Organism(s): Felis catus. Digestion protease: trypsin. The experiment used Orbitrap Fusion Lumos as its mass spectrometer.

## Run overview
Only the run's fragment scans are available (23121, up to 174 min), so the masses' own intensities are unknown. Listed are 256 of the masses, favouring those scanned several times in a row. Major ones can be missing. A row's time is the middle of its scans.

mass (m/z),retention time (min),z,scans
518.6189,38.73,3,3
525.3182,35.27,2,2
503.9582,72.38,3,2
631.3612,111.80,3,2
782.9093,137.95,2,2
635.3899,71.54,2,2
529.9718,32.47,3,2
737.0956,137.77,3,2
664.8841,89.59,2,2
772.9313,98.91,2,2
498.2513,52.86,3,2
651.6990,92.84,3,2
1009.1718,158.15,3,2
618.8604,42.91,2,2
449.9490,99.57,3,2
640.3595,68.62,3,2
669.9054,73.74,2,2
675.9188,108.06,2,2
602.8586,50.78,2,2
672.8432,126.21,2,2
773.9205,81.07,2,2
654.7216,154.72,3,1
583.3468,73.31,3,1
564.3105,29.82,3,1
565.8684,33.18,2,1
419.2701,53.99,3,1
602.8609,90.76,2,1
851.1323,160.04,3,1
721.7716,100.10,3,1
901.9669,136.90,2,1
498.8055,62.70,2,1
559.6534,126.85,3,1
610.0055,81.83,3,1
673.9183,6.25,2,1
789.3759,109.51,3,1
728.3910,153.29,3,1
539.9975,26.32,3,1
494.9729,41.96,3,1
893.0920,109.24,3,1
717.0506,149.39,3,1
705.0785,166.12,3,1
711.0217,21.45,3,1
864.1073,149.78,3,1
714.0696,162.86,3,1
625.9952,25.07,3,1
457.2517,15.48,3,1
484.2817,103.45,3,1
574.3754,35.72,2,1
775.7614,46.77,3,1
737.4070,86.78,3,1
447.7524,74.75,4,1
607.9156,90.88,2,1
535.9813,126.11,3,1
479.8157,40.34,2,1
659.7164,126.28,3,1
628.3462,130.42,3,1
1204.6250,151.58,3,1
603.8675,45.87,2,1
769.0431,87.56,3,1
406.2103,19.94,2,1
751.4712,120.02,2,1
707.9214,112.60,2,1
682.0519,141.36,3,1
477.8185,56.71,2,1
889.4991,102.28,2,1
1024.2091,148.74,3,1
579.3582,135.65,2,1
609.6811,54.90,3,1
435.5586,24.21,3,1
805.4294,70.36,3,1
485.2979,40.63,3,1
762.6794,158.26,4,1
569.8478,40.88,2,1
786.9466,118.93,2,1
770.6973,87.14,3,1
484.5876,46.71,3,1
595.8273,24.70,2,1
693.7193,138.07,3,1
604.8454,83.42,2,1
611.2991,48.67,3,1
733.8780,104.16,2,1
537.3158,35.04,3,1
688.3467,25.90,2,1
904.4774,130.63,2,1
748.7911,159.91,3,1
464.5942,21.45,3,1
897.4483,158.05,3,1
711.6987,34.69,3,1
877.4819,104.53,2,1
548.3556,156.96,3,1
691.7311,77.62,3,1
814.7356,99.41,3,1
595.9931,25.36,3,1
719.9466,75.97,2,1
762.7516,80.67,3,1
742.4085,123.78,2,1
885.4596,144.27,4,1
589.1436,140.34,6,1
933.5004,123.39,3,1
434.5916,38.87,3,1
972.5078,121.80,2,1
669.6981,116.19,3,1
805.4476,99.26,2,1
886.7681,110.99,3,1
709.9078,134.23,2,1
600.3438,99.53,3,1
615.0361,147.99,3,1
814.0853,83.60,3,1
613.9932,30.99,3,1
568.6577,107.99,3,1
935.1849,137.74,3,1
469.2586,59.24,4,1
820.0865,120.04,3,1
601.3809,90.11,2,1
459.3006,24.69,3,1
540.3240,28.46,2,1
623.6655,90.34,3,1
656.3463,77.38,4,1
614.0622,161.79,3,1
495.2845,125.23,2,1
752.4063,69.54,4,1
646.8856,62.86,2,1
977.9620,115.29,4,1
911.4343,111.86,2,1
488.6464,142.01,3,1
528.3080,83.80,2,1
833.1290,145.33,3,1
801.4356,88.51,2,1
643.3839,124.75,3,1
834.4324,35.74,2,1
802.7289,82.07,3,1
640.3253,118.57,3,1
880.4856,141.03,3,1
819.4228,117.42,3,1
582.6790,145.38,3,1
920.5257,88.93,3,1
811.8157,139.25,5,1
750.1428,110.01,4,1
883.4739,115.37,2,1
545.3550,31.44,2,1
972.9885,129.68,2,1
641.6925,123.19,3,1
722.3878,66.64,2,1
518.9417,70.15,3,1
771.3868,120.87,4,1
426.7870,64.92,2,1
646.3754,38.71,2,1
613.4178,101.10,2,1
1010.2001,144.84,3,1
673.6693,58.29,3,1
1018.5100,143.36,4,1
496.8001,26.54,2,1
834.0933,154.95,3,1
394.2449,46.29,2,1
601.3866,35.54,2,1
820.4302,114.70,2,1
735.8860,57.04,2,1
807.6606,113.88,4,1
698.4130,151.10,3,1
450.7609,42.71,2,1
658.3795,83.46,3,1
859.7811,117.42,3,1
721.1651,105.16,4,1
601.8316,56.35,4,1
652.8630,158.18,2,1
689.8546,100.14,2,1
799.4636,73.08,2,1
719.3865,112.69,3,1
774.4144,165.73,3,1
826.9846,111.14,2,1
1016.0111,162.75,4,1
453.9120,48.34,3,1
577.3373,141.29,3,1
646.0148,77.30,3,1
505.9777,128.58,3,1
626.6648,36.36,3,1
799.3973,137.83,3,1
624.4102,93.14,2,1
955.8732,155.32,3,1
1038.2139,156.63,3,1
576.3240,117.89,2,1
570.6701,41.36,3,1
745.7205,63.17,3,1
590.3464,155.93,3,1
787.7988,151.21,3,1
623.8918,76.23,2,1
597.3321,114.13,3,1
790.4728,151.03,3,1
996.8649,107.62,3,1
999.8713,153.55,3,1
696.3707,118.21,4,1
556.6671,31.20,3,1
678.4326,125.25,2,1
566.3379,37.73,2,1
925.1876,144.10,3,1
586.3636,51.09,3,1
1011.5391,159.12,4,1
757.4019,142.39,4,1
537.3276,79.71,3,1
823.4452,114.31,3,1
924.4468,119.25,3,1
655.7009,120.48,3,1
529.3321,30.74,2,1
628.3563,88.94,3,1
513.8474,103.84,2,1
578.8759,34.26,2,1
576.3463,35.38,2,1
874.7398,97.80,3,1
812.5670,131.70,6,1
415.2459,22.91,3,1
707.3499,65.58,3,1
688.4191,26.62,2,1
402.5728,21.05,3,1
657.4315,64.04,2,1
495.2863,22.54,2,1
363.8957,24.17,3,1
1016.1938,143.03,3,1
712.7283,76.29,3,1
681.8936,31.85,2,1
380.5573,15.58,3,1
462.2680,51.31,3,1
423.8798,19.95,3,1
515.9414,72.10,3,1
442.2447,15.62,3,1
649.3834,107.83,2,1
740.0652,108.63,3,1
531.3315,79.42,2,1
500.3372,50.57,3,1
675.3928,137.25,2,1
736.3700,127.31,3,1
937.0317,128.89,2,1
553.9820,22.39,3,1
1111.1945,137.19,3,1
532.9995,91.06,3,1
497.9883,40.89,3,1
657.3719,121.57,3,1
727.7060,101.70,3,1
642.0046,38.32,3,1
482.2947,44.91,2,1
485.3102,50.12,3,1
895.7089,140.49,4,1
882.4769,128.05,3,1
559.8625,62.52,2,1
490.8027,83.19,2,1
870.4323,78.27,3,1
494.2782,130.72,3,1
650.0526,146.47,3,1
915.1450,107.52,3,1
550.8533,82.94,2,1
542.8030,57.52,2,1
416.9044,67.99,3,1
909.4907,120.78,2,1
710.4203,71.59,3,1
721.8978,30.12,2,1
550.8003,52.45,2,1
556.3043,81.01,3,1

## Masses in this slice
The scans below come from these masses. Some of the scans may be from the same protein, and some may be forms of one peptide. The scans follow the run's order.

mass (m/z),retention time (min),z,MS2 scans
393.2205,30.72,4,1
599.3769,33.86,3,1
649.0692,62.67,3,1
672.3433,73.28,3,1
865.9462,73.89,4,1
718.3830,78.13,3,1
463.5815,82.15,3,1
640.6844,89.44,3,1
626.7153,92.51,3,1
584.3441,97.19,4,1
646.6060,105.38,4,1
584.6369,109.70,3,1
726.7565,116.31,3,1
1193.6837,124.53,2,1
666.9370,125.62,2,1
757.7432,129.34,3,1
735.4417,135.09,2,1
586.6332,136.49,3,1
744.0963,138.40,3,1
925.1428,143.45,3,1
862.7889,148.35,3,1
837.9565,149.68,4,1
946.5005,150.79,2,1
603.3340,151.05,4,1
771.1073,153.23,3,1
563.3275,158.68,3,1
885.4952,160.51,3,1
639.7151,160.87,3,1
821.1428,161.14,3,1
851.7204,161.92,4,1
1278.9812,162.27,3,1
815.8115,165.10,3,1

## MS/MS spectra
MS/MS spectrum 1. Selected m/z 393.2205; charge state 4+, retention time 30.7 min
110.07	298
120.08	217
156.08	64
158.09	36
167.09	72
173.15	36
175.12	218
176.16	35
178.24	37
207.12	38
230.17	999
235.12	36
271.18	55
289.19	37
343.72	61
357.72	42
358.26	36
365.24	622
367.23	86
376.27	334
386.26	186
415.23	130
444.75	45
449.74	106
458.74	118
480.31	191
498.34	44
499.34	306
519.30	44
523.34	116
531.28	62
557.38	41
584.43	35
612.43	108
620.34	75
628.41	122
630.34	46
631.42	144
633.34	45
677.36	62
Best candidate: [+229.1629]-HLPHDSMFK[+229.1629]
Probability: 0.99
Source protein: Citrate synthase (CS, A0ABI7ZYG6)
Peak labels:
ion	m/z
imm(H)	110.07
imm(F)	120.08
intact tag	230.17
b3++	289.19
b4++	357.72
y1-H2O	358.26
b1	367.23
y1	376.27
b5++	415.23
b6-H2O++	449.74
b6++	458.74
b2	480.31
y2	523.34

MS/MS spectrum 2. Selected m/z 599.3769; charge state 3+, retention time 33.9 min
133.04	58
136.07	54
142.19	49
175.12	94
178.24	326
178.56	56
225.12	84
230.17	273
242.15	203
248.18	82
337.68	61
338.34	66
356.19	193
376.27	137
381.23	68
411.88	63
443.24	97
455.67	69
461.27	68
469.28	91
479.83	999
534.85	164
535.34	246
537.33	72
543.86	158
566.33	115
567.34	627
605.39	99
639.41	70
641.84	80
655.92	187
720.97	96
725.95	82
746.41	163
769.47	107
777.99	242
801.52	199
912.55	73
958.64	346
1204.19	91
Best candidate: LQNLQLQPGK[+229.1629]AK[+229.1629]
Probability: 0.99
Source protein: Sterol carrier protein 2 (SCP2, A0ABI7ZBT2)
Peak labels:
ion	m/z
b2-NH3	225.12
intact tag	230.17
b2	242.15
b3	356.19
y1	376.27
b4	469.28
y5++	479.83
y6-NH3++	535.34
y6++	543.86
y8-NH3++	655.92
y9++	720.97
y10-NH3++	769.47
y10++	777.99
y5	958.64

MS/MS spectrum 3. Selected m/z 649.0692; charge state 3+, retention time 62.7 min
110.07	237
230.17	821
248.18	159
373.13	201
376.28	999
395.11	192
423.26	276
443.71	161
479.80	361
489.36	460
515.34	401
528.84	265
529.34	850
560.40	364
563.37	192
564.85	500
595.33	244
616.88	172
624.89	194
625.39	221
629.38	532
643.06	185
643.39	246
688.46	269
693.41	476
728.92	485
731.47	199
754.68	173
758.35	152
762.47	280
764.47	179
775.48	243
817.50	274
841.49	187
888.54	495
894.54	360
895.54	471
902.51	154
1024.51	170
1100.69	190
Best candidate: [+229.1629]-K[+229.1629]EELVAEQAIK[+229.1629]
Probability: 0.85
Next best: [+229.1629]-K[+229.1629]EELVAEQALK[+229.1629] (0.10)
The I/L forms fit the peaks equally well.
Source protein: Basic leucine zipper and W2 domains 1 (A0ABI7ZY11)
Peak labels, taking the likeliest candidate:
ion	m/z
intact tag	230.17
y1	376.28
b3++	423.26
b4++	479.80
y2	489.36
b5++	529.34
y3	560.40
b6++	564.85
b7++	629.38
precursor-NH3+++	643.39
y4	688.46
b8++	693.41
b9++	728.92
y5	817.50
y6	888.54
y8	1100.69

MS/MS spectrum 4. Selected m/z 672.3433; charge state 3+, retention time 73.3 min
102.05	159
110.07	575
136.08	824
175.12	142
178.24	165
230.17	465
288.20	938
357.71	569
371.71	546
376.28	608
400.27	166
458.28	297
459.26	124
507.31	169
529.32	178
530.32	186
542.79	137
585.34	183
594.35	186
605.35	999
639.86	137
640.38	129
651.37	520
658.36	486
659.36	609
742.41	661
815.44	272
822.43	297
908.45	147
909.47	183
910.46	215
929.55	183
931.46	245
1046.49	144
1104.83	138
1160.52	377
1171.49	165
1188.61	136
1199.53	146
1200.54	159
Best candidate: [+229.1629]-VEFHINDNSNNVDLR
Probability: 0.99
Source protein: VWFA domain-containing protein (COL6A6, A0ABI7ZNB0)
Peak labels:
ion	m/z
imm(E)	102.05
imm(H)	110.07
y1	175.12
intact tag	230.17
y2	288.20
b4++	371.71
b2	458.28
b7++	542.79
b3	605.35
b4	742.41
y8	931.46
y9	1046.49
y10	1160.52

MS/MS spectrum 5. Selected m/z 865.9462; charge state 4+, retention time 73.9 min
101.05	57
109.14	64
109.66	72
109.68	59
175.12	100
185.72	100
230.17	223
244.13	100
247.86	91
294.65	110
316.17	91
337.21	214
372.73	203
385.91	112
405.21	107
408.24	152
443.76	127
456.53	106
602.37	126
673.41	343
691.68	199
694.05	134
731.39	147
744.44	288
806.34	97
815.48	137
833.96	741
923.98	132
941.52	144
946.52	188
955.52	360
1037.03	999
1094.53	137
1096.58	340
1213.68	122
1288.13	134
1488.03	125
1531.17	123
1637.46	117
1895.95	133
Best candidate: [+229.1629]-VTTAAAAAATSQDPEQHLTELREPAPGTNQR
Probability: 0.90
Source protein: PCI domain-containing protein (COPS7A, A0ABI7YDA4)
Peak labels:
ion	m/z
y1	175.12
intact tag	230.17
internal TAA	244.13
b4	602.37
b5	673.41
y18+++	691.68
b6	744.44
b7	815.48
y16++	923.98
y18++	1037.03
y19++	1094.53
y23++	1288.13

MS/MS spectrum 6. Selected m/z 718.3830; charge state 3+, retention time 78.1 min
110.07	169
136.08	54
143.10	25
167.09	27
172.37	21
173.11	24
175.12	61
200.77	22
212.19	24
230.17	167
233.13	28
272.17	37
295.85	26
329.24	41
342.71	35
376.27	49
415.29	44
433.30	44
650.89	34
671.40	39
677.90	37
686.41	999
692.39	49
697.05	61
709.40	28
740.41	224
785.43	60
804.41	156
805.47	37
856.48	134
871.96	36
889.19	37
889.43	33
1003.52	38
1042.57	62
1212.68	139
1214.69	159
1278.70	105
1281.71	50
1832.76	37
Best candidate: [+229.1629]-VNIN[+0.9840]GGAVSLGHPIGM[+15.9949]SGAR
Probability: 0.80
Next best: [+229.1629]-VN[+0.9840]INGGAVSLGHPIGM[+15.9949]SGAR (0.10)
Positional isomers that this scan does not fully resolve.
Source protein: Acetyl-CoA acetyltransferase, mitochondrial (ACAT1, A0ABI7XE45)
Peak labels, taking the likeliest candidate:
ion	m/z
imm(H)	110.07
y1	175.12
intact tag	230.17
b1	329.24
a2	415.29
b4	671.40
precursor-CH4SO+++	697.05
y8-CH4SO	740.41
b6	785.43
y8	804.41
b7	856.48
b9	1042.57
b11	1212.68

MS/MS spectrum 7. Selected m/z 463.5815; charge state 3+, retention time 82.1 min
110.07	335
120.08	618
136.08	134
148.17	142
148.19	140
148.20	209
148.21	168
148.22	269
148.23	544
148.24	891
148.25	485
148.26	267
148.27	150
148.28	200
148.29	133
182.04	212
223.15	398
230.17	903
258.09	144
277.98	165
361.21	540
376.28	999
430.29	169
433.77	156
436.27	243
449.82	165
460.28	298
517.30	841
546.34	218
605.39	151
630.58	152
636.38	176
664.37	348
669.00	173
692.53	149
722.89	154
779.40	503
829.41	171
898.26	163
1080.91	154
Best candidate: [+229.1629]-MVGFDM[+15.9949]SK[+229.1629]
Probability: 0.99
Source protein: Sterol carrier protein 2 (SCP2, A0ABI7ZBT2)
Peak labels:
ion	m/z
imm(F)	120.08
y2-H2O++	223.15
intact tag	230.17
b1	361.21
y1	376.28
b2	460.28
b3	517.30
y3-CH4SO	546.34
a4	636.38
b4	664.37
b5	779.40

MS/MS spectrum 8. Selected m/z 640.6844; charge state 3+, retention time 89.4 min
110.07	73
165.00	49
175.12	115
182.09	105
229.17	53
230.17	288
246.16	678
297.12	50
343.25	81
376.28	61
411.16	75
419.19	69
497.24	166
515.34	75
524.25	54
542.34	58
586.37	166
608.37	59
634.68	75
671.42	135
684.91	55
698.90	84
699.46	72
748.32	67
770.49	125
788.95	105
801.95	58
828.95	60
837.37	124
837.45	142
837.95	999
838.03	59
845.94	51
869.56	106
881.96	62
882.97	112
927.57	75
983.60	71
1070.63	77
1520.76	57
Best candidate: [+229.1629]-TALALLDRPSEYDAR
Probability: 0.99
Source protein: Annexin (ANXA13, A0ABI7YC11)
Peak labels:
ion	m/z
y1	175.12
intact tag	230.17
y2	246.16
y7++	419.19
y8++	497.24
b3	515.34
y4	524.25
b8++	542.34
b4	586.37
precursor-H2O+++	634.68
b11++	698.90
b5	699.46
b13-H2O++	828.95
y7	837.37
b13++	837.95
b7	927.57

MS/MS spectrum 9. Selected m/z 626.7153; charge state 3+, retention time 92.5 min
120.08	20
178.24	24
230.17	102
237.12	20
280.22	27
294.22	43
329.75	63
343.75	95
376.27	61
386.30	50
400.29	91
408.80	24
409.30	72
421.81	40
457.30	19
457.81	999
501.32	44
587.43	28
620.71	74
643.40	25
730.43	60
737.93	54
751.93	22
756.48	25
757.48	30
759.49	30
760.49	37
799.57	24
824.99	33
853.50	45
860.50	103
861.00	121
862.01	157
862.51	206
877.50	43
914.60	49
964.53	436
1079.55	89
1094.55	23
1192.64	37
Best candidate: [+229.1629]-K[+229.1629]VLDDLTMQK[+229.1629]
Probability: 0.99
Source protein: a variant or close relative of IF rod domain-containing protein (KRT19, A0ABI7Z384)
Peak labels:
ion	m/z
intact tag	230.17
b1++	294.22
b2++	343.75
y1	376.27
b3++	400.29
b4++	457.81
b1	587.43
precursor-H2O+++	620.71
b9++	751.93
b3	799.57
b4	914.60
y6	964.53
y7	1079.55
y8	1192.64

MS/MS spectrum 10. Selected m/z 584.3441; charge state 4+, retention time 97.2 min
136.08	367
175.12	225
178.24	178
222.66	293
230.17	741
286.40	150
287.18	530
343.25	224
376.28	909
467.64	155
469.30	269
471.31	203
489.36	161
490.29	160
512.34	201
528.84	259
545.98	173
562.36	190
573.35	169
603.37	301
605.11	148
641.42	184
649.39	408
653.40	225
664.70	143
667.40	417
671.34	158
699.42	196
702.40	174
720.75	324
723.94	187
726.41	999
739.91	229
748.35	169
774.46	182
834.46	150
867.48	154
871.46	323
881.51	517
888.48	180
Best candidate: [+229.1629]-ILAGDK[+229.1629]NYITVDELRR
Probability: 0.99
Source protein: Actinin alpha 1 (ACTN1, A0ABI8ADT8)
Peak labels:
ion	m/z
imm(Y)	136.08
y1	175.12
y3++	222.66
intact tag	230.17
y4++	287.18
b1	343.25
b6++	528.84
y11+++	545.98
y4	573.35
y15+++	664.70
b8++	667.40
y5-NH3	671.34
b5	699.42
b15+++	720.75
b9++	723.94
b10++	774.46
y7-NH3	871.46
b12++	881.51
y7	888.48

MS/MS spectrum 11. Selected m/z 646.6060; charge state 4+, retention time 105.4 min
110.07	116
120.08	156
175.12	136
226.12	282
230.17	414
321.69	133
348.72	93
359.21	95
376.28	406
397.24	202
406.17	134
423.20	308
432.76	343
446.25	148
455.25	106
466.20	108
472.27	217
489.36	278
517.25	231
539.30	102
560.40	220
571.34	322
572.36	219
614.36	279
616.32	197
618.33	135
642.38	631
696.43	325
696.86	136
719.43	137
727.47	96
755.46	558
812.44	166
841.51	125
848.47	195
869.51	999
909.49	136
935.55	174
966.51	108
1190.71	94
Best candidate: [+229.1629]-GVVGPGPAAIAAPGGGGTGPPVVGGGGGGR picked at isotope +1
Probability: 0.90
Source protein: Oxysterol-binding protein (OSBP, A0ABI8APW9)
Peak labels:
ion	m/z
y1	175.12
intact tag	230.17
y11++	455.25
y7	517.25
y8	616.32
b6	696.43
y18++	696.86
y10	812.44
y11	909.49
b9	935.55
y12	966.51
b12	1190.71

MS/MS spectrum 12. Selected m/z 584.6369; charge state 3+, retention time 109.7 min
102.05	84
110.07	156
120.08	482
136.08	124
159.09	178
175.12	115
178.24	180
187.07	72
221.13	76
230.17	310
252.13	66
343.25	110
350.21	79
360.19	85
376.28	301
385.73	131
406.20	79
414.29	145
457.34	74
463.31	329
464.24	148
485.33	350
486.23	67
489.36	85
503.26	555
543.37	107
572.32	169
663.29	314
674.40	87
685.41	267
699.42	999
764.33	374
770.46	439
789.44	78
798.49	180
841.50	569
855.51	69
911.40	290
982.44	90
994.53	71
Best candidate: no peptide assigned

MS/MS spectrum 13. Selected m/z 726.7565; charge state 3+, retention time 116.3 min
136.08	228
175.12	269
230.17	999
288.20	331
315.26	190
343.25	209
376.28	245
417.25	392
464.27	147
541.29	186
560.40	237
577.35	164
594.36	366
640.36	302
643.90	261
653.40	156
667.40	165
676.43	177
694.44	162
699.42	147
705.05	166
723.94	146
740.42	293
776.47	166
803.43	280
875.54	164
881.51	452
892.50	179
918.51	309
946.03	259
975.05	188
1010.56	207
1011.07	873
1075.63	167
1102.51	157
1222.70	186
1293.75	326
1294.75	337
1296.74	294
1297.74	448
Relative to scan 10, this peptide measures about 156.10 Da lighter. Shared peaks include that scan's b1, b5, b8++, b9++, b12++ and y1. Shifted by that mass: scan 10's y4 to 417.25 (y3 here).
Best candidate: [+229.1629]-ILAGDK[+229.1629]NYITVDELR
Probability: 0.99
Source protein: Actinin alpha 1 (ACTN1, A0ABI8ADT8)
Peak labels:
ion	m/z
imm(Y)	136.08
y1	175.12
intact tag	230.17
y2	288.20
a1	315.26
b1	343.25
y3	417.25
b7-NH3++	577.35
b8++	667.40
b5	699.42
b9++	723.94
y10++	740.42
b12++	881.51
y14++	918.51
b13++	946.03

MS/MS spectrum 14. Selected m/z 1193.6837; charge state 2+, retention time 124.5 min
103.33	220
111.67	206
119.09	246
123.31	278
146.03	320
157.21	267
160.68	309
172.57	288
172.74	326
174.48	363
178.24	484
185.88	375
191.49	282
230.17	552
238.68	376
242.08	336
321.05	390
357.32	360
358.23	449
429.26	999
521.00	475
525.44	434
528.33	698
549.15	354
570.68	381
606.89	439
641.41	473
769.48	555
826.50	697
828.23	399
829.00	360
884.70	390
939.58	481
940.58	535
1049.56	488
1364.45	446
Best candidate: [+229.1629]-QAVLGAGLPLSTPC[+57.0215]TTVNK[+229.1629] picked at isotope +1
Probability: 0.85
Next best: something else (0.15)
Source protein: Acetyl-CoA acetyltransferase, mitochondrial (ACAT1, A0ABI7XE45)
Peak labels:
ion	m/z
intact tag	230.17
b1	358.23
b2	429.26
b3	528.33
b4	641.41
b6	769.48
b7	826.50
b8	939.58
b8 isotope	940.58

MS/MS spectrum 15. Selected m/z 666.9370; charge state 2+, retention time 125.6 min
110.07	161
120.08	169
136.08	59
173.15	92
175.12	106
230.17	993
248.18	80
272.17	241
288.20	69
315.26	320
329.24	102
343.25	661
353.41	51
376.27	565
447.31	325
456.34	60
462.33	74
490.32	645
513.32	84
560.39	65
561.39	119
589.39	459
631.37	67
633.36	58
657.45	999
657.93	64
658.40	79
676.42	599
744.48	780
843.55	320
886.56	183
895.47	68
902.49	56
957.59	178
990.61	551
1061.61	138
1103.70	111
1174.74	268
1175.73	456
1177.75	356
Best candidate: [+229.1629]-LFVSPLAK[+229.1629]
Probability: 0.99
Source protein: Acetyltransferase component of pyruvate dehydrogenase complex (DLAT, A0ABI7ZC99)
Peak labels:
ion	m/z
imm(F)	120.08
intact tag	230.17
a1	315.26
b1	343.25
y1	376.27
y2	447.31
a2	462.33
b2	490.32
y3	560.39
a3	561.39
b3	589.39
y4	657.45
precursor-H2O++	657.93
b4	676.42
y5	744.48
y6	843.55
b6	886.56
b7	957.59
y7	990.61

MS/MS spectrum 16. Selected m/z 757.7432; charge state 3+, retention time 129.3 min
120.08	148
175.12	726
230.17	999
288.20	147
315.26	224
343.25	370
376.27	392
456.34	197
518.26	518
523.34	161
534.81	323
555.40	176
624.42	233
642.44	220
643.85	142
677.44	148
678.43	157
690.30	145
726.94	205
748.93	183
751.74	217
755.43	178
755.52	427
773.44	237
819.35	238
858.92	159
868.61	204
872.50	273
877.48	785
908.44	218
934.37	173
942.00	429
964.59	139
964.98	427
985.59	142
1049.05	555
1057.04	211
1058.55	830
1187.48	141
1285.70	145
Best candidate: [+229.1629]-ILVSLLQANRDEGDEVDR
Probability: 0.99
Source protein: Annexin (ANXA13, A0ABI7YC11)
Peak labels:
ion	m/z
y1	175.12
intact tag	230.17
a1	315.26
b1	343.25
b2	456.34
y4	518.26
b3	555.40
b4-H2O	624.42
b4	642.44
y6	690.30
b11++	726.94
precursor-H2O+++	751.74
b5	755.52
y7	819.35
y15++	858.92
b6	868.61
b14++	877.48
y16++	908.44
y8	934.37
b15++	942.00
y17++	964.98
b17++	1049.05
y10-NH3	1187.48

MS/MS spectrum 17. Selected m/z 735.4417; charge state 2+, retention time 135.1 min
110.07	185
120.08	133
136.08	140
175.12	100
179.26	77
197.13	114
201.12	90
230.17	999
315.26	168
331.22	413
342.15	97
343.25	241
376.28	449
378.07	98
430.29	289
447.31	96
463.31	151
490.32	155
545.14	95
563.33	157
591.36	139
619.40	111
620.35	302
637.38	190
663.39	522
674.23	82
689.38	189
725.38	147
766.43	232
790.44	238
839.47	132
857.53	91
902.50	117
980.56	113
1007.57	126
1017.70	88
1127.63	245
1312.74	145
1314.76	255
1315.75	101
Best candidate: [+229.1629]-LFFEIQSK[+229.1629]
Probability: 0.99
Source protein: Optineurin (OPTN, A0ABI7XJT6)
Peak labels:
ion	m/z
imm(F)	120.08
intact tag	230.17
a1	315.26
b1	343.25
y1	376.28
y2	463.31
b2	490.32
y3	591.36
b4	766.43
y6	980.56
b6	1007.57
y7	1127.63

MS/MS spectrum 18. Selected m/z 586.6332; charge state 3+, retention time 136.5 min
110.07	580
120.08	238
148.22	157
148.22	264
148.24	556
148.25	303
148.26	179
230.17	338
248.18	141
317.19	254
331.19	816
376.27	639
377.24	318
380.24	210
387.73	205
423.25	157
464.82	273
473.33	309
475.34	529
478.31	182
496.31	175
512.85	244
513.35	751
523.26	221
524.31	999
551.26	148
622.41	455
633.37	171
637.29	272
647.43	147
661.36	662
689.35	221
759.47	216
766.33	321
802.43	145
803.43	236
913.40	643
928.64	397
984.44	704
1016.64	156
Best candidate: [+229.1629]-FFHLAFEEEFGR
Probability: 0.99
Source protein: Eukaryotic translation initiation factor 3 subunit I (EIF3I, A0ABI8ALP4)
Peak labels:
ion	m/z
imm(H)	110.07
imm(F)	120.08
intact tag	230.17
b3++	331.19
b1	377.24
b4++	387.73
b5++	423.25
a2	496.31
b2	524.31
a3	633.37
y5	637.29
b3	661.36
y6	766.33
y7	913.40
y8	984.44

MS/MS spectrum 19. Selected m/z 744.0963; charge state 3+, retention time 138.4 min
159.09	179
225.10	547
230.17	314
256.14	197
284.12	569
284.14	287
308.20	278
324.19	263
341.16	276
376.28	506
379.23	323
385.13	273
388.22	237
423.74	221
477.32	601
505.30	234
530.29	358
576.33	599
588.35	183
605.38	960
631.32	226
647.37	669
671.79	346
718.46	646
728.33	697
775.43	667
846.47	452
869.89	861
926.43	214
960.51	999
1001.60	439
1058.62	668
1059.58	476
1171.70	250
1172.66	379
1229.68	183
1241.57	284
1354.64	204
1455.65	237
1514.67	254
Best candidate: [+229.1629]-QFAAQANVIGPWIQTK[+229.1629]
Probability: 0.99
Source protein: Actinin alpha 1 (ACTN1, A0ABI8ADT8)
Peak labels:
ion	m/z
imm(W)	159.09
intact tag	230.17
internal PW-CO	256.14
internal PW	284.14
internal GPW	341.16
y1	376.28
y2	477.32
b2	505.30
b3	576.33
y3-NH3	588.35
y3	605.38
b4	647.37
y4	718.46
b5	775.43
b6	846.47
b7	960.51
y6	1001.60
y7	1058.62
b8	1059.58
y8	1171.70
b9	1172.66
b10	1229.68

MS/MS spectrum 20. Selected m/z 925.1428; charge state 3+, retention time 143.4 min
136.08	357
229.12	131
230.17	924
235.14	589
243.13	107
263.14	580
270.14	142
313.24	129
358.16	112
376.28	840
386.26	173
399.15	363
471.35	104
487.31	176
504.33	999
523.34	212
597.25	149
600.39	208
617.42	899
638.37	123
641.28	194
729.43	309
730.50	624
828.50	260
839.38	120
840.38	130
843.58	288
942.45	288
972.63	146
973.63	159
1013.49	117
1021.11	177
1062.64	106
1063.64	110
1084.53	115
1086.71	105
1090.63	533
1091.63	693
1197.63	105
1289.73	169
Best candidate: STVLSLDWHPNNVLLAAGSC[+57.0215]DFK[+229.1629]
Probability: 0.90
Source protein: Actin-related protein 2/3 complex subunit (A0ABI7WC10)
Peak labels:
ion	m/z
intact tag	230.17
b3-H2O	270.14
y1	376.28
y2	523.34
y3	638.37
y6	942.45
y7	1013.49
y8	1084.53

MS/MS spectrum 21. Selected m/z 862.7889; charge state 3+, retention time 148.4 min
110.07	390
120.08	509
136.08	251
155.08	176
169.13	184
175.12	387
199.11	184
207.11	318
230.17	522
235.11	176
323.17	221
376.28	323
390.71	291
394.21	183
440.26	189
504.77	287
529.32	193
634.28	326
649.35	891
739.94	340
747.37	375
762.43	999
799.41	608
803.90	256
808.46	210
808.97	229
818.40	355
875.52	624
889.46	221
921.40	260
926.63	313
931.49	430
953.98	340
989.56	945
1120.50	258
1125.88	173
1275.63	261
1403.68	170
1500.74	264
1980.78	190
Best candidate: [+229.1629]-NFSAIINPPQAC[+57.0215]ILAIGASEDR
Probability: 0.99
Source protein: Acetyltransferase component of pyruvate dehydrogenase complex (DLAT, A0ABI7ZC99)
Peak labels:
ion	m/z
imm(F)	120.08
y1	175.12
internal FS-CO	207.11
intact tag	230.17
internal FS	235.11
internal PPQ	323.17
internal PPQA	394.21
y6	634.28
b4	649.35
y7	747.37
b5	762.43
y15++	799.41
y8	818.40
b6	875.52
y9	931.49
b7	989.56
y12	1275.63
y13	1403.68
y14	1500.74

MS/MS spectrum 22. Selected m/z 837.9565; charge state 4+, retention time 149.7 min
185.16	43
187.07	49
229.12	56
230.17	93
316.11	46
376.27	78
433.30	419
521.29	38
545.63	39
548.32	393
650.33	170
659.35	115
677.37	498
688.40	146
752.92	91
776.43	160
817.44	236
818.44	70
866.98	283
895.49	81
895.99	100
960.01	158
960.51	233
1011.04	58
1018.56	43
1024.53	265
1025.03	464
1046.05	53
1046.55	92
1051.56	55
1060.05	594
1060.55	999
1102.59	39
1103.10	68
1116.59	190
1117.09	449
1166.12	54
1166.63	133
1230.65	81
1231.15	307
Best candidate: [+229.1629]-SGFEPASLK[+229.1629]EEVGEEAIVELVEN[+0.9840]GK[+229.1629]
Probability: 0.99
Source protein: Myosin-9 (MYH9, A0ABI7YXZ1)
Peak labels:
ion	m/z
internal GE	187.07
internal EV	229.12
intact tag	230.17
internal GEE	316.11
y1	376.27
y2	433.30
b3	521.29
y3	548.32
b4	650.33
y4-H2O	659.35
y4	677.37
b9++	688.40
b10++	752.92
y5	776.43
b11++	817.44
b12++	866.98
b13++	895.49
b13++ isotope	895.99
b14++	960.01
b14++ isotope	960.51
b15++	1024.53
b15++ isotope	1025.03
b16++	1060.05
b16++ isotope	1060.55
b17++	1116.59
b17++ isotope	1117.09
b18++	1166.12
b18++ isotope	1166.63
b19++	1230.65

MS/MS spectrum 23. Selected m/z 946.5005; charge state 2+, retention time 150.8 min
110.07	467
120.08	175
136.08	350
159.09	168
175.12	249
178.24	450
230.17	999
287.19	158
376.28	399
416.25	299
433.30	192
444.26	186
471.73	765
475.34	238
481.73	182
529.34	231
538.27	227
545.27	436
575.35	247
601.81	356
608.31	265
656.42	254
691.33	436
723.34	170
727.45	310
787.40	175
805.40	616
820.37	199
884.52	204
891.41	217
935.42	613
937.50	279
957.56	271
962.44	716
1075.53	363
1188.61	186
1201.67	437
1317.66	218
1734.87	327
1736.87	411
Best candidate: [+229.1629]-GMGTDEAAIIEILSSR
Probability: 0.99
Source protein: Annexin (ANXA13, A0ABI7YC11)
Peak labels:
ion	m/z
y1	175.12
intact tag	230.17
b1	287.19
y5	575.35
b5	691.33
b6	820.37
b7	891.41
precursor-H2O++	937.50
b8	962.44
b9	1075.53
b10	1188.61
y11	1201.67
b11	1317.66

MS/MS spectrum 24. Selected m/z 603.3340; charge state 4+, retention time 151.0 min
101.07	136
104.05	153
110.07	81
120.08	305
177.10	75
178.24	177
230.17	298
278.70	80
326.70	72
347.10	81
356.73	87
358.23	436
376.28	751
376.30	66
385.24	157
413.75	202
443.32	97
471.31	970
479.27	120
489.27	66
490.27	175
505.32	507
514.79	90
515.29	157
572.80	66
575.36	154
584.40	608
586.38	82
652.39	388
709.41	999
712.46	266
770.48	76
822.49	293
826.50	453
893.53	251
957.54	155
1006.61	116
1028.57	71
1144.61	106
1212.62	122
Best candidate: [+229.1629]-QLIQGGMADC[+57.0215]VLALGFEK[+229.1629] picked at isotope +2
Probability: 0.99
Source protein: Sterol carrier protein 2 (SCP2, A0ABI7ZBT2)
Peak labels:
ion	m/z
imm(Q)	101.07
imm(M)	104.05
imm(F)	120.08
intact tag	230.17
y3++	326.70
internal ADC[+57.0215]	347.10
b1	358.23
y1	376.28
a2	443.32
b2	471.31
y2	505.32
b3	584.40
y3	652.39
y4	709.41
b4	712.46
y5	822.49
b6	826.50
y6	893.53
b7	957.54
y7	1006.61
b8	1028.57

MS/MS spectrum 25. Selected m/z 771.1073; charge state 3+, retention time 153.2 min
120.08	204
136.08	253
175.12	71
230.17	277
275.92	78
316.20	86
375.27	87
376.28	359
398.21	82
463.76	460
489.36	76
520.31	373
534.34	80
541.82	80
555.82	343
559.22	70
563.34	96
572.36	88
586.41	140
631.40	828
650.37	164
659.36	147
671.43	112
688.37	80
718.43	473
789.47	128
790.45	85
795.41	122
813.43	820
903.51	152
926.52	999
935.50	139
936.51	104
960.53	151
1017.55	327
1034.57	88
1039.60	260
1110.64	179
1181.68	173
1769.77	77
Best candidate: [+229.1629]-YVASYLLAALGGNASPSAK[+229.1629]
Probability: 0.99
Source protein: Large ribosomal subunit protein P2 (RPLP2, A0ABI7W5G5)
Peak labels:
ion	m/z
imm(Y)	136.08
intact tag	230.17
y4++	316.20
y1	376.28
y3	534.34
b3	563.34
y4	631.40
b4	650.37
y5	718.43
y6	789.47
b5	813.43
y7	903.51
b6	926.52
y8	960.53
y9	1017.55
b7	1039.60
b8	1110.64
b9	1181.68

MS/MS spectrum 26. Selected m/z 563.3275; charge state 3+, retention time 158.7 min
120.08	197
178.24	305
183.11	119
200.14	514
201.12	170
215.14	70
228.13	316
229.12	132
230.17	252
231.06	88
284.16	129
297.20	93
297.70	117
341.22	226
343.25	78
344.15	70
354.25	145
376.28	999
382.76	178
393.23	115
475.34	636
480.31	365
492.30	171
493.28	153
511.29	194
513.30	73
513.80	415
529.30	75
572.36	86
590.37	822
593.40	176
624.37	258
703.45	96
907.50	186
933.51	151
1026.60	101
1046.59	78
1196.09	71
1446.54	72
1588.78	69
Best candidate: NIITSIIDDLDVK[+229.1629]
Probability: 0.99
Source protein: VWFA domain-containing protein (COL6A6, A0ABI7ZNB0)
Peak labels:
ion	m/z
internal SI-H2O	183.11
a2	200.14
internal SI	201.12
internal IT	215.14
b2	228.13
internal ID	229.12
intact tag	230.17
internal DD	231.06
b3	341.22
internal IDD	344.15
y1	376.28
y2	475.34
b5-H2O	511.29
b5	529.30
y3-H2O	572.36
y3	590.37
b6-H2O	624.37
y4	703.45
y6	933.51
y7	1046.59

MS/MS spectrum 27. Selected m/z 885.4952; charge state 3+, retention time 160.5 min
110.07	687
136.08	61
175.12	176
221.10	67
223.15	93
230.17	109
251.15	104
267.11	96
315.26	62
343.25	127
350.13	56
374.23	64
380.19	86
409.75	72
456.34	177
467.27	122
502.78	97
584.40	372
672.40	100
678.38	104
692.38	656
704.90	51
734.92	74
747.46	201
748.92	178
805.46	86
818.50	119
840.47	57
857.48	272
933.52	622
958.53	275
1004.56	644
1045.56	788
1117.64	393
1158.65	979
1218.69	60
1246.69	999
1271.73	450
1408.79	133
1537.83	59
Best candidate: [+229.1629]-LLQYADALEHLLSTGQGVVLER
Probability: 0.99
Source protein: NADH dehydrogenase [ubiquinone] 1 alpha subcomplex subunit 10, mitochondrial (NDUFA10, A0ABI7X5N5)
Peak labels:
ion	m/z
imm(H)	110.07
imm(Y)	136.08
y1	175.12
internal HL-CO	223.15
intact tag	230.17
internal HL	251.15
internal EH	267.11
a1	315.26
b1	343.25
internal YAD	350.13
internal LEH	380.19
b2	456.34
b3	584.40
y6	672.40
b10++	692.38
y13++	704.90
b4	747.46
b11++	748.92
b12++	805.46
b5	818.50
y8	857.48
b6	933.52
y9	958.53
b7	1004.56
y10	1045.56
b8	1117.64
y11	1158.65
a9	1218.69
b9	1246.69
y12	1271.73
y13	1408.79
y14	1537.83

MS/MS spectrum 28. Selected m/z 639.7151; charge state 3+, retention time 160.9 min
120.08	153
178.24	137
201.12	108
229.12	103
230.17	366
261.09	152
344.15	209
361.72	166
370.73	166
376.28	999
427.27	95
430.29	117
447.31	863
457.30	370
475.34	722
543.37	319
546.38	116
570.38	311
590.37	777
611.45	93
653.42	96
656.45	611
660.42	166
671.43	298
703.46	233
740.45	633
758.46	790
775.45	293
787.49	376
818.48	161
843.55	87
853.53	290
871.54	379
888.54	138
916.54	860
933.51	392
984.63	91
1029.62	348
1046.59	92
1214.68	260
Relative to scan 26, the neutral mass is about 229.16 Da heavier. The peaks in common include that scan's y1, y2, y3, y4, y6 and y7. Moved by the same mass: that scan's b2 to 457.30, b3 to 570.38, b5 to 758.46.
Best candidate: [+229.1629]-NIITSIIDDLDVK[+229.1629]
Probability: 0.99
Source protein: VWFA domain-containing protein (COL6A6, A0ABI7ZNB0)
Peak labels:
ion	m/z
internal SI	201.12
internal ID	229.12
intact tag	230.17
internal IDD	344.15
y1	376.28
b2	457.30
y2	475.34
b3	570.38
y3	590.37
b4-H2O	653.42
b4	671.43
y4	703.46
b5-H2O	740.45
b5	758.46
y5	818.48
a6	843.55
b6-H2O	853.53
b6	871.54
y6	933.51
b7	984.63
y7	1046.59
b9	1214.68

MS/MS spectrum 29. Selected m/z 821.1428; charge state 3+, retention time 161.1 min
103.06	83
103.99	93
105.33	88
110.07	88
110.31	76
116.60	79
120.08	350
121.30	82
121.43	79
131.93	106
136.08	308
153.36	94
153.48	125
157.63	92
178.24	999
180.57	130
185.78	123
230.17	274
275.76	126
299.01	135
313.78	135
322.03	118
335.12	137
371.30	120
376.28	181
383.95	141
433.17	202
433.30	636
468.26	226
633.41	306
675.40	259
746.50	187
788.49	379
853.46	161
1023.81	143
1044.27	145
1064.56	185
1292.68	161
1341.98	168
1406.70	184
Best candidate: [+229.1629]-AFQVLM[+15.9949]ELDNPVLISLGK[+229.1629]
Probability: 0.99
Source protein: Phospholysine phosphohistidine inorganic pyrophosphate phosphatase (LHPP, A0ABI7WQA4)
Peak labels:
ion	m/z
imm(F)	120.08
intact tag	230.17
y1	376.28
y2	433.30
y4	633.41
b4	675.40
y5	746.50
b5	788.49
b7	1064.56
b9	1292.68

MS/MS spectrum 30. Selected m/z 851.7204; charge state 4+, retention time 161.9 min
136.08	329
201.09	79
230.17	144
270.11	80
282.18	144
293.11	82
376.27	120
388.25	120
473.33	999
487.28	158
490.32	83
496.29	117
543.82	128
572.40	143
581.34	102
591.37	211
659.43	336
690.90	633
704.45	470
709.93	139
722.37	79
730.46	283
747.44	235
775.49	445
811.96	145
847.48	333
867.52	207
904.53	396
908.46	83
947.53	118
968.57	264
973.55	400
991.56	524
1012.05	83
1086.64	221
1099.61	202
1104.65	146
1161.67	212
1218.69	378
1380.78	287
Best candidate: [+229.1629]-LFTLAESLGGYESLAELPAIMTHASVPK[+229.1629]
Probability: 0.99
Source protein: Cystathionine gamma-lyase (CTH, A0ABI7Y2U1)
Peak labels:
ion	m/z
imm(Y)	136.08
internal AE	201.09
intact tag	230.17
internal LPA	282.18
internal YE	293.11
y1	376.27
y2	473.33
b2	490.32
y3	572.40
b3	591.37
y4	659.43
y11++	690.90
b4	704.45
y5	730.46
y12++	747.44
b5	775.49
y13++	811.96
y14++	847.48
y6	867.52
b6	904.53
y16++	947.53
y7	968.57
b7-H2O	973.55
b7	991.56
y17++	1012.05
b8-H2O	1086.64
y8	1099.61
b8	1104.65
b9	1161.67
b10	1218.69
y11	1380.78

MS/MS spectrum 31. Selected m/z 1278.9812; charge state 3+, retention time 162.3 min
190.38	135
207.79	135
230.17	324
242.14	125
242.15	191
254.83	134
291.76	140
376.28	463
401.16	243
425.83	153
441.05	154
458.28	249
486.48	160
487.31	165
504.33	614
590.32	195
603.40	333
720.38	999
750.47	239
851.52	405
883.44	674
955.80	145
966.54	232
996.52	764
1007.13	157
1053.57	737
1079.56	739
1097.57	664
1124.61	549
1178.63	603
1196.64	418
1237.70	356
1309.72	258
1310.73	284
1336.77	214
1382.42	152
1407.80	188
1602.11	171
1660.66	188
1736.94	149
Best candidate: [+229.1629]-EVFDYLTVLQC[+57.0215]C[+57.0215]PTSDGAAAAVLASDTFVQK[+229.1629]
Probability: 0.99
Source protein: Sterol carrier protein 2 (SCP2, A0ABI7ZBT2)
Peak labels:
ion	m/z
intact tag	230.17
internal LQ	242.15
y1	376.28
internal PTSD	401.16
b2	458.28
y2-NH3	487.31
y2	504.33
y3	603.40
b4	720.38
y4	750.47
y5	851.52
b5	883.44
y6	966.54
b6	996.52
y7	1053.57
b7-H2O	1079.56
b7	1097.57
y8	1124.61
b8-H2O	1178.63
b8	1196.64
y9	1237.70
b9	1309.72
b9 isotope	1310.73
y10	1336.77
y11	1407.80

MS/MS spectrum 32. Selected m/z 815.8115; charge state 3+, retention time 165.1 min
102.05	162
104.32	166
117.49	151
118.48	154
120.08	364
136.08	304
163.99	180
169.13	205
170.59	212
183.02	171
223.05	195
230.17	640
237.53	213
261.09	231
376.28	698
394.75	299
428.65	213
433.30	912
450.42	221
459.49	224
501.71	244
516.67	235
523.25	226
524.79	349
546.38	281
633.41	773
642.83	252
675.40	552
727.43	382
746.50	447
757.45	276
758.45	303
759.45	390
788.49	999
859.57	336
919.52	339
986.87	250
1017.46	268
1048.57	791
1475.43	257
Against scan 29, this peptide measures about 15.99 Da lighter. Recurring here: scan 29's b4, b5, y1, y2, y4 and y5. Moved by the same mass: scan 29's b7 to 1048.57.
Best candidate: [+229.1629]-AFQVLMELDNPVLISLGK[+229.1629]
Probability: 0.99
Source protein: Phospholysine phosphohistidine inorganic pyrophosphate phosphatase (LHPP, A0ABI7WQA4)
Peak labels:
ion	m/z
imm(E)	102.05
imm(F)	120.08
intact tag	230.17
internal ME	261.09
y1	376.28
y2	433.30
y3	546.38
y4	633.41
b4	675.40
y5	746.50
b5	788.49
y6	859.57
b6	919.52
b7	1048.57

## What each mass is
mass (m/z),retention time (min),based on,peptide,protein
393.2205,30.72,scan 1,[+229.1629]-HLPHDSMFK[+229.1629],Citrate synthase (A0ABI7ZYG6)
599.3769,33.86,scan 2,LQNLQLQPGK[+229.1629]AK[+229.1629],SCP2
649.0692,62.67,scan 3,[+229.1629]-K[+229.1629]EELVAEQAIK[+229.1629],Basic leucine zipper and W2 domains 1 (A0ABI7ZY11)
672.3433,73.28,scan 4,[+229.1629]-VEFHINDNSNNVDLR,COL6A6
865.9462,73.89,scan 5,[+229.1629]-VTTAAAAAATSQDPEQHLTELREPAPGTNQR,COPS7A
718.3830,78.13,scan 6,[+229.1629]-VNIN[+0.9840]GGAVSLGHPIGM[+15.9949]SGAR (site uncertain),ACAT1
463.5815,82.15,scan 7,[+229.1629]-MVGFDM[+15.9949]SK[+229.1629],SCP2
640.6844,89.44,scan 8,[+229.1629]-TALALLDRPSEYDAR,ANXA13
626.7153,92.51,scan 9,[+229.1629]-K[+229.1629]VLDDLTMQK[+229.1629],a variant or close relative of KRT19
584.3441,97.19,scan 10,[+229.1629]-ILAGDK[+229.1629]NYITVDELRR,ACTN1
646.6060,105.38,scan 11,[+229.1629]-GVVGPGPAAIAAPGGGGTGPPVVGGGGGGR picked at isotope +1,OSBP
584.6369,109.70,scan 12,unknown,-
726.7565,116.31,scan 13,[+229.1629]-ILAGDK[+229.1629]NYITVDELR,ACTN1
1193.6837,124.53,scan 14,[+229.1629]-QAVLGAGLPLSTPC[+57.0215]TTVNK[+229.1629] picked at isotope +1,ACAT1
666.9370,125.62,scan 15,[+229.1629]-LFVSPLAK[+229.1629],DLAT
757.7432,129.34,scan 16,[+229.1629]-ILVSLLQANRDEGDEVDR,ANXA13
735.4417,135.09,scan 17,[+229.1629]-LFFEIQSK[+229.1629],OPTN
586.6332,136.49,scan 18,[+229.1629]-FFHLAFEEEFGR,EIF3I
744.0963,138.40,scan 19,[+229.1629]-QFAAQANVIGPWIQTK[+229.1629],ACTN1
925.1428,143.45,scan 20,STVLSLDWHPNNVLLAAGSC[+57.0215]DFK[+229.1629],Actin-related protein 2/3 complex subunit (A0ABI7WC10)
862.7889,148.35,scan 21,[+229.1629]-NFSAIINPPQAC[+57.0215]ILAIGASEDR,DLAT
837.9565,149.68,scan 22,[+229.1629]-SGFEPASLK[+229.1629]EEVGEEAIVELVEN[+0.9840]GK[+229.1629],MYH9
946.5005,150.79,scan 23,[+229.1629]-GMGTDEAAIIEILSSR,ANXA13
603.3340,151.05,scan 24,[+229.1629]-QLIQGGMADC[+57.0215]VLALGFEK[+229.1629] picked at isotope +2,SCP2
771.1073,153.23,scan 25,[+229.1629]-YVASYLLAALGGNASPSAK[+229.1629],RPLP2
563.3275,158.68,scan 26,NIITSIIDDLDVK[+229.1629],COL6A6
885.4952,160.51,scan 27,[+229.1629]-LLQYADALEHLLSTGQGVVLER,NDUFA10
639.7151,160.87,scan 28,[+229.1629]-NIITSIIDDLDVK[+229.1629],COL6A6
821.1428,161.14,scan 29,[+229.1629]-AFQVLM[+15.9949]ELDNPVLISLGK[+229.1629],LHPP
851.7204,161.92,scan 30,[+229.1629]-LFTLAESLGGYESLAELPAIMTHASVPK[+229.1629],CTH
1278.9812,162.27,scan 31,[+229.1629]-EVFDYLTVLQC[+57.0215]C[+57.0215]PTSDGAAAAVLASDTFVQK[+229.1629],SCP2
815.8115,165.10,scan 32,[+229.1629]-AFQVLMELDNPVLISLGK[+229.1629],LHPP

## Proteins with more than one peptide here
- Scans 2, 7, 24 and 31: 4 peptides of Sterol carrier protein 2 (SCP2, A0ABI7ZBT2). These scans cover residues 120-137, 232-262, 293-300 and 550-561 of its 562 residues.
- Scans 4, 26 and 28: 2 peptides of VWFA domain-containing protein (COL6A6, A0ABI7ZNB0). These scans cover residues 488-502 and 1776-1788 of its 2607 residues.
- Scans 6 and 14: 2 peptides of Acetyl-CoA acetyltransferase, mitochondrial (ACAT1, A0ABI7XE45). These scans cover residues 106-124 and 374-393 of its 427 residues.
- Scans 8, 16 and 23: 3 peptides of Annexin (ANXA13, A0ABI7YC11). These scans cover residues 70-85, 120-134 and 192-209 of its 357 residues.
- Scans 10, 13 and 19: 3 peptides of Actinin alpha 1 (ACTN1, A0ABI8ADT8). These scans cover residues 643-658 and 866-881 of its 923 residues.
- Scans 15 and 21: 2 peptides of Acetyltransferase component of pyruvate dehydrogenase complex (DLAT, A0ABI7ZC99). These scans cover residues 355-362 and 575-596 of its 647 residues.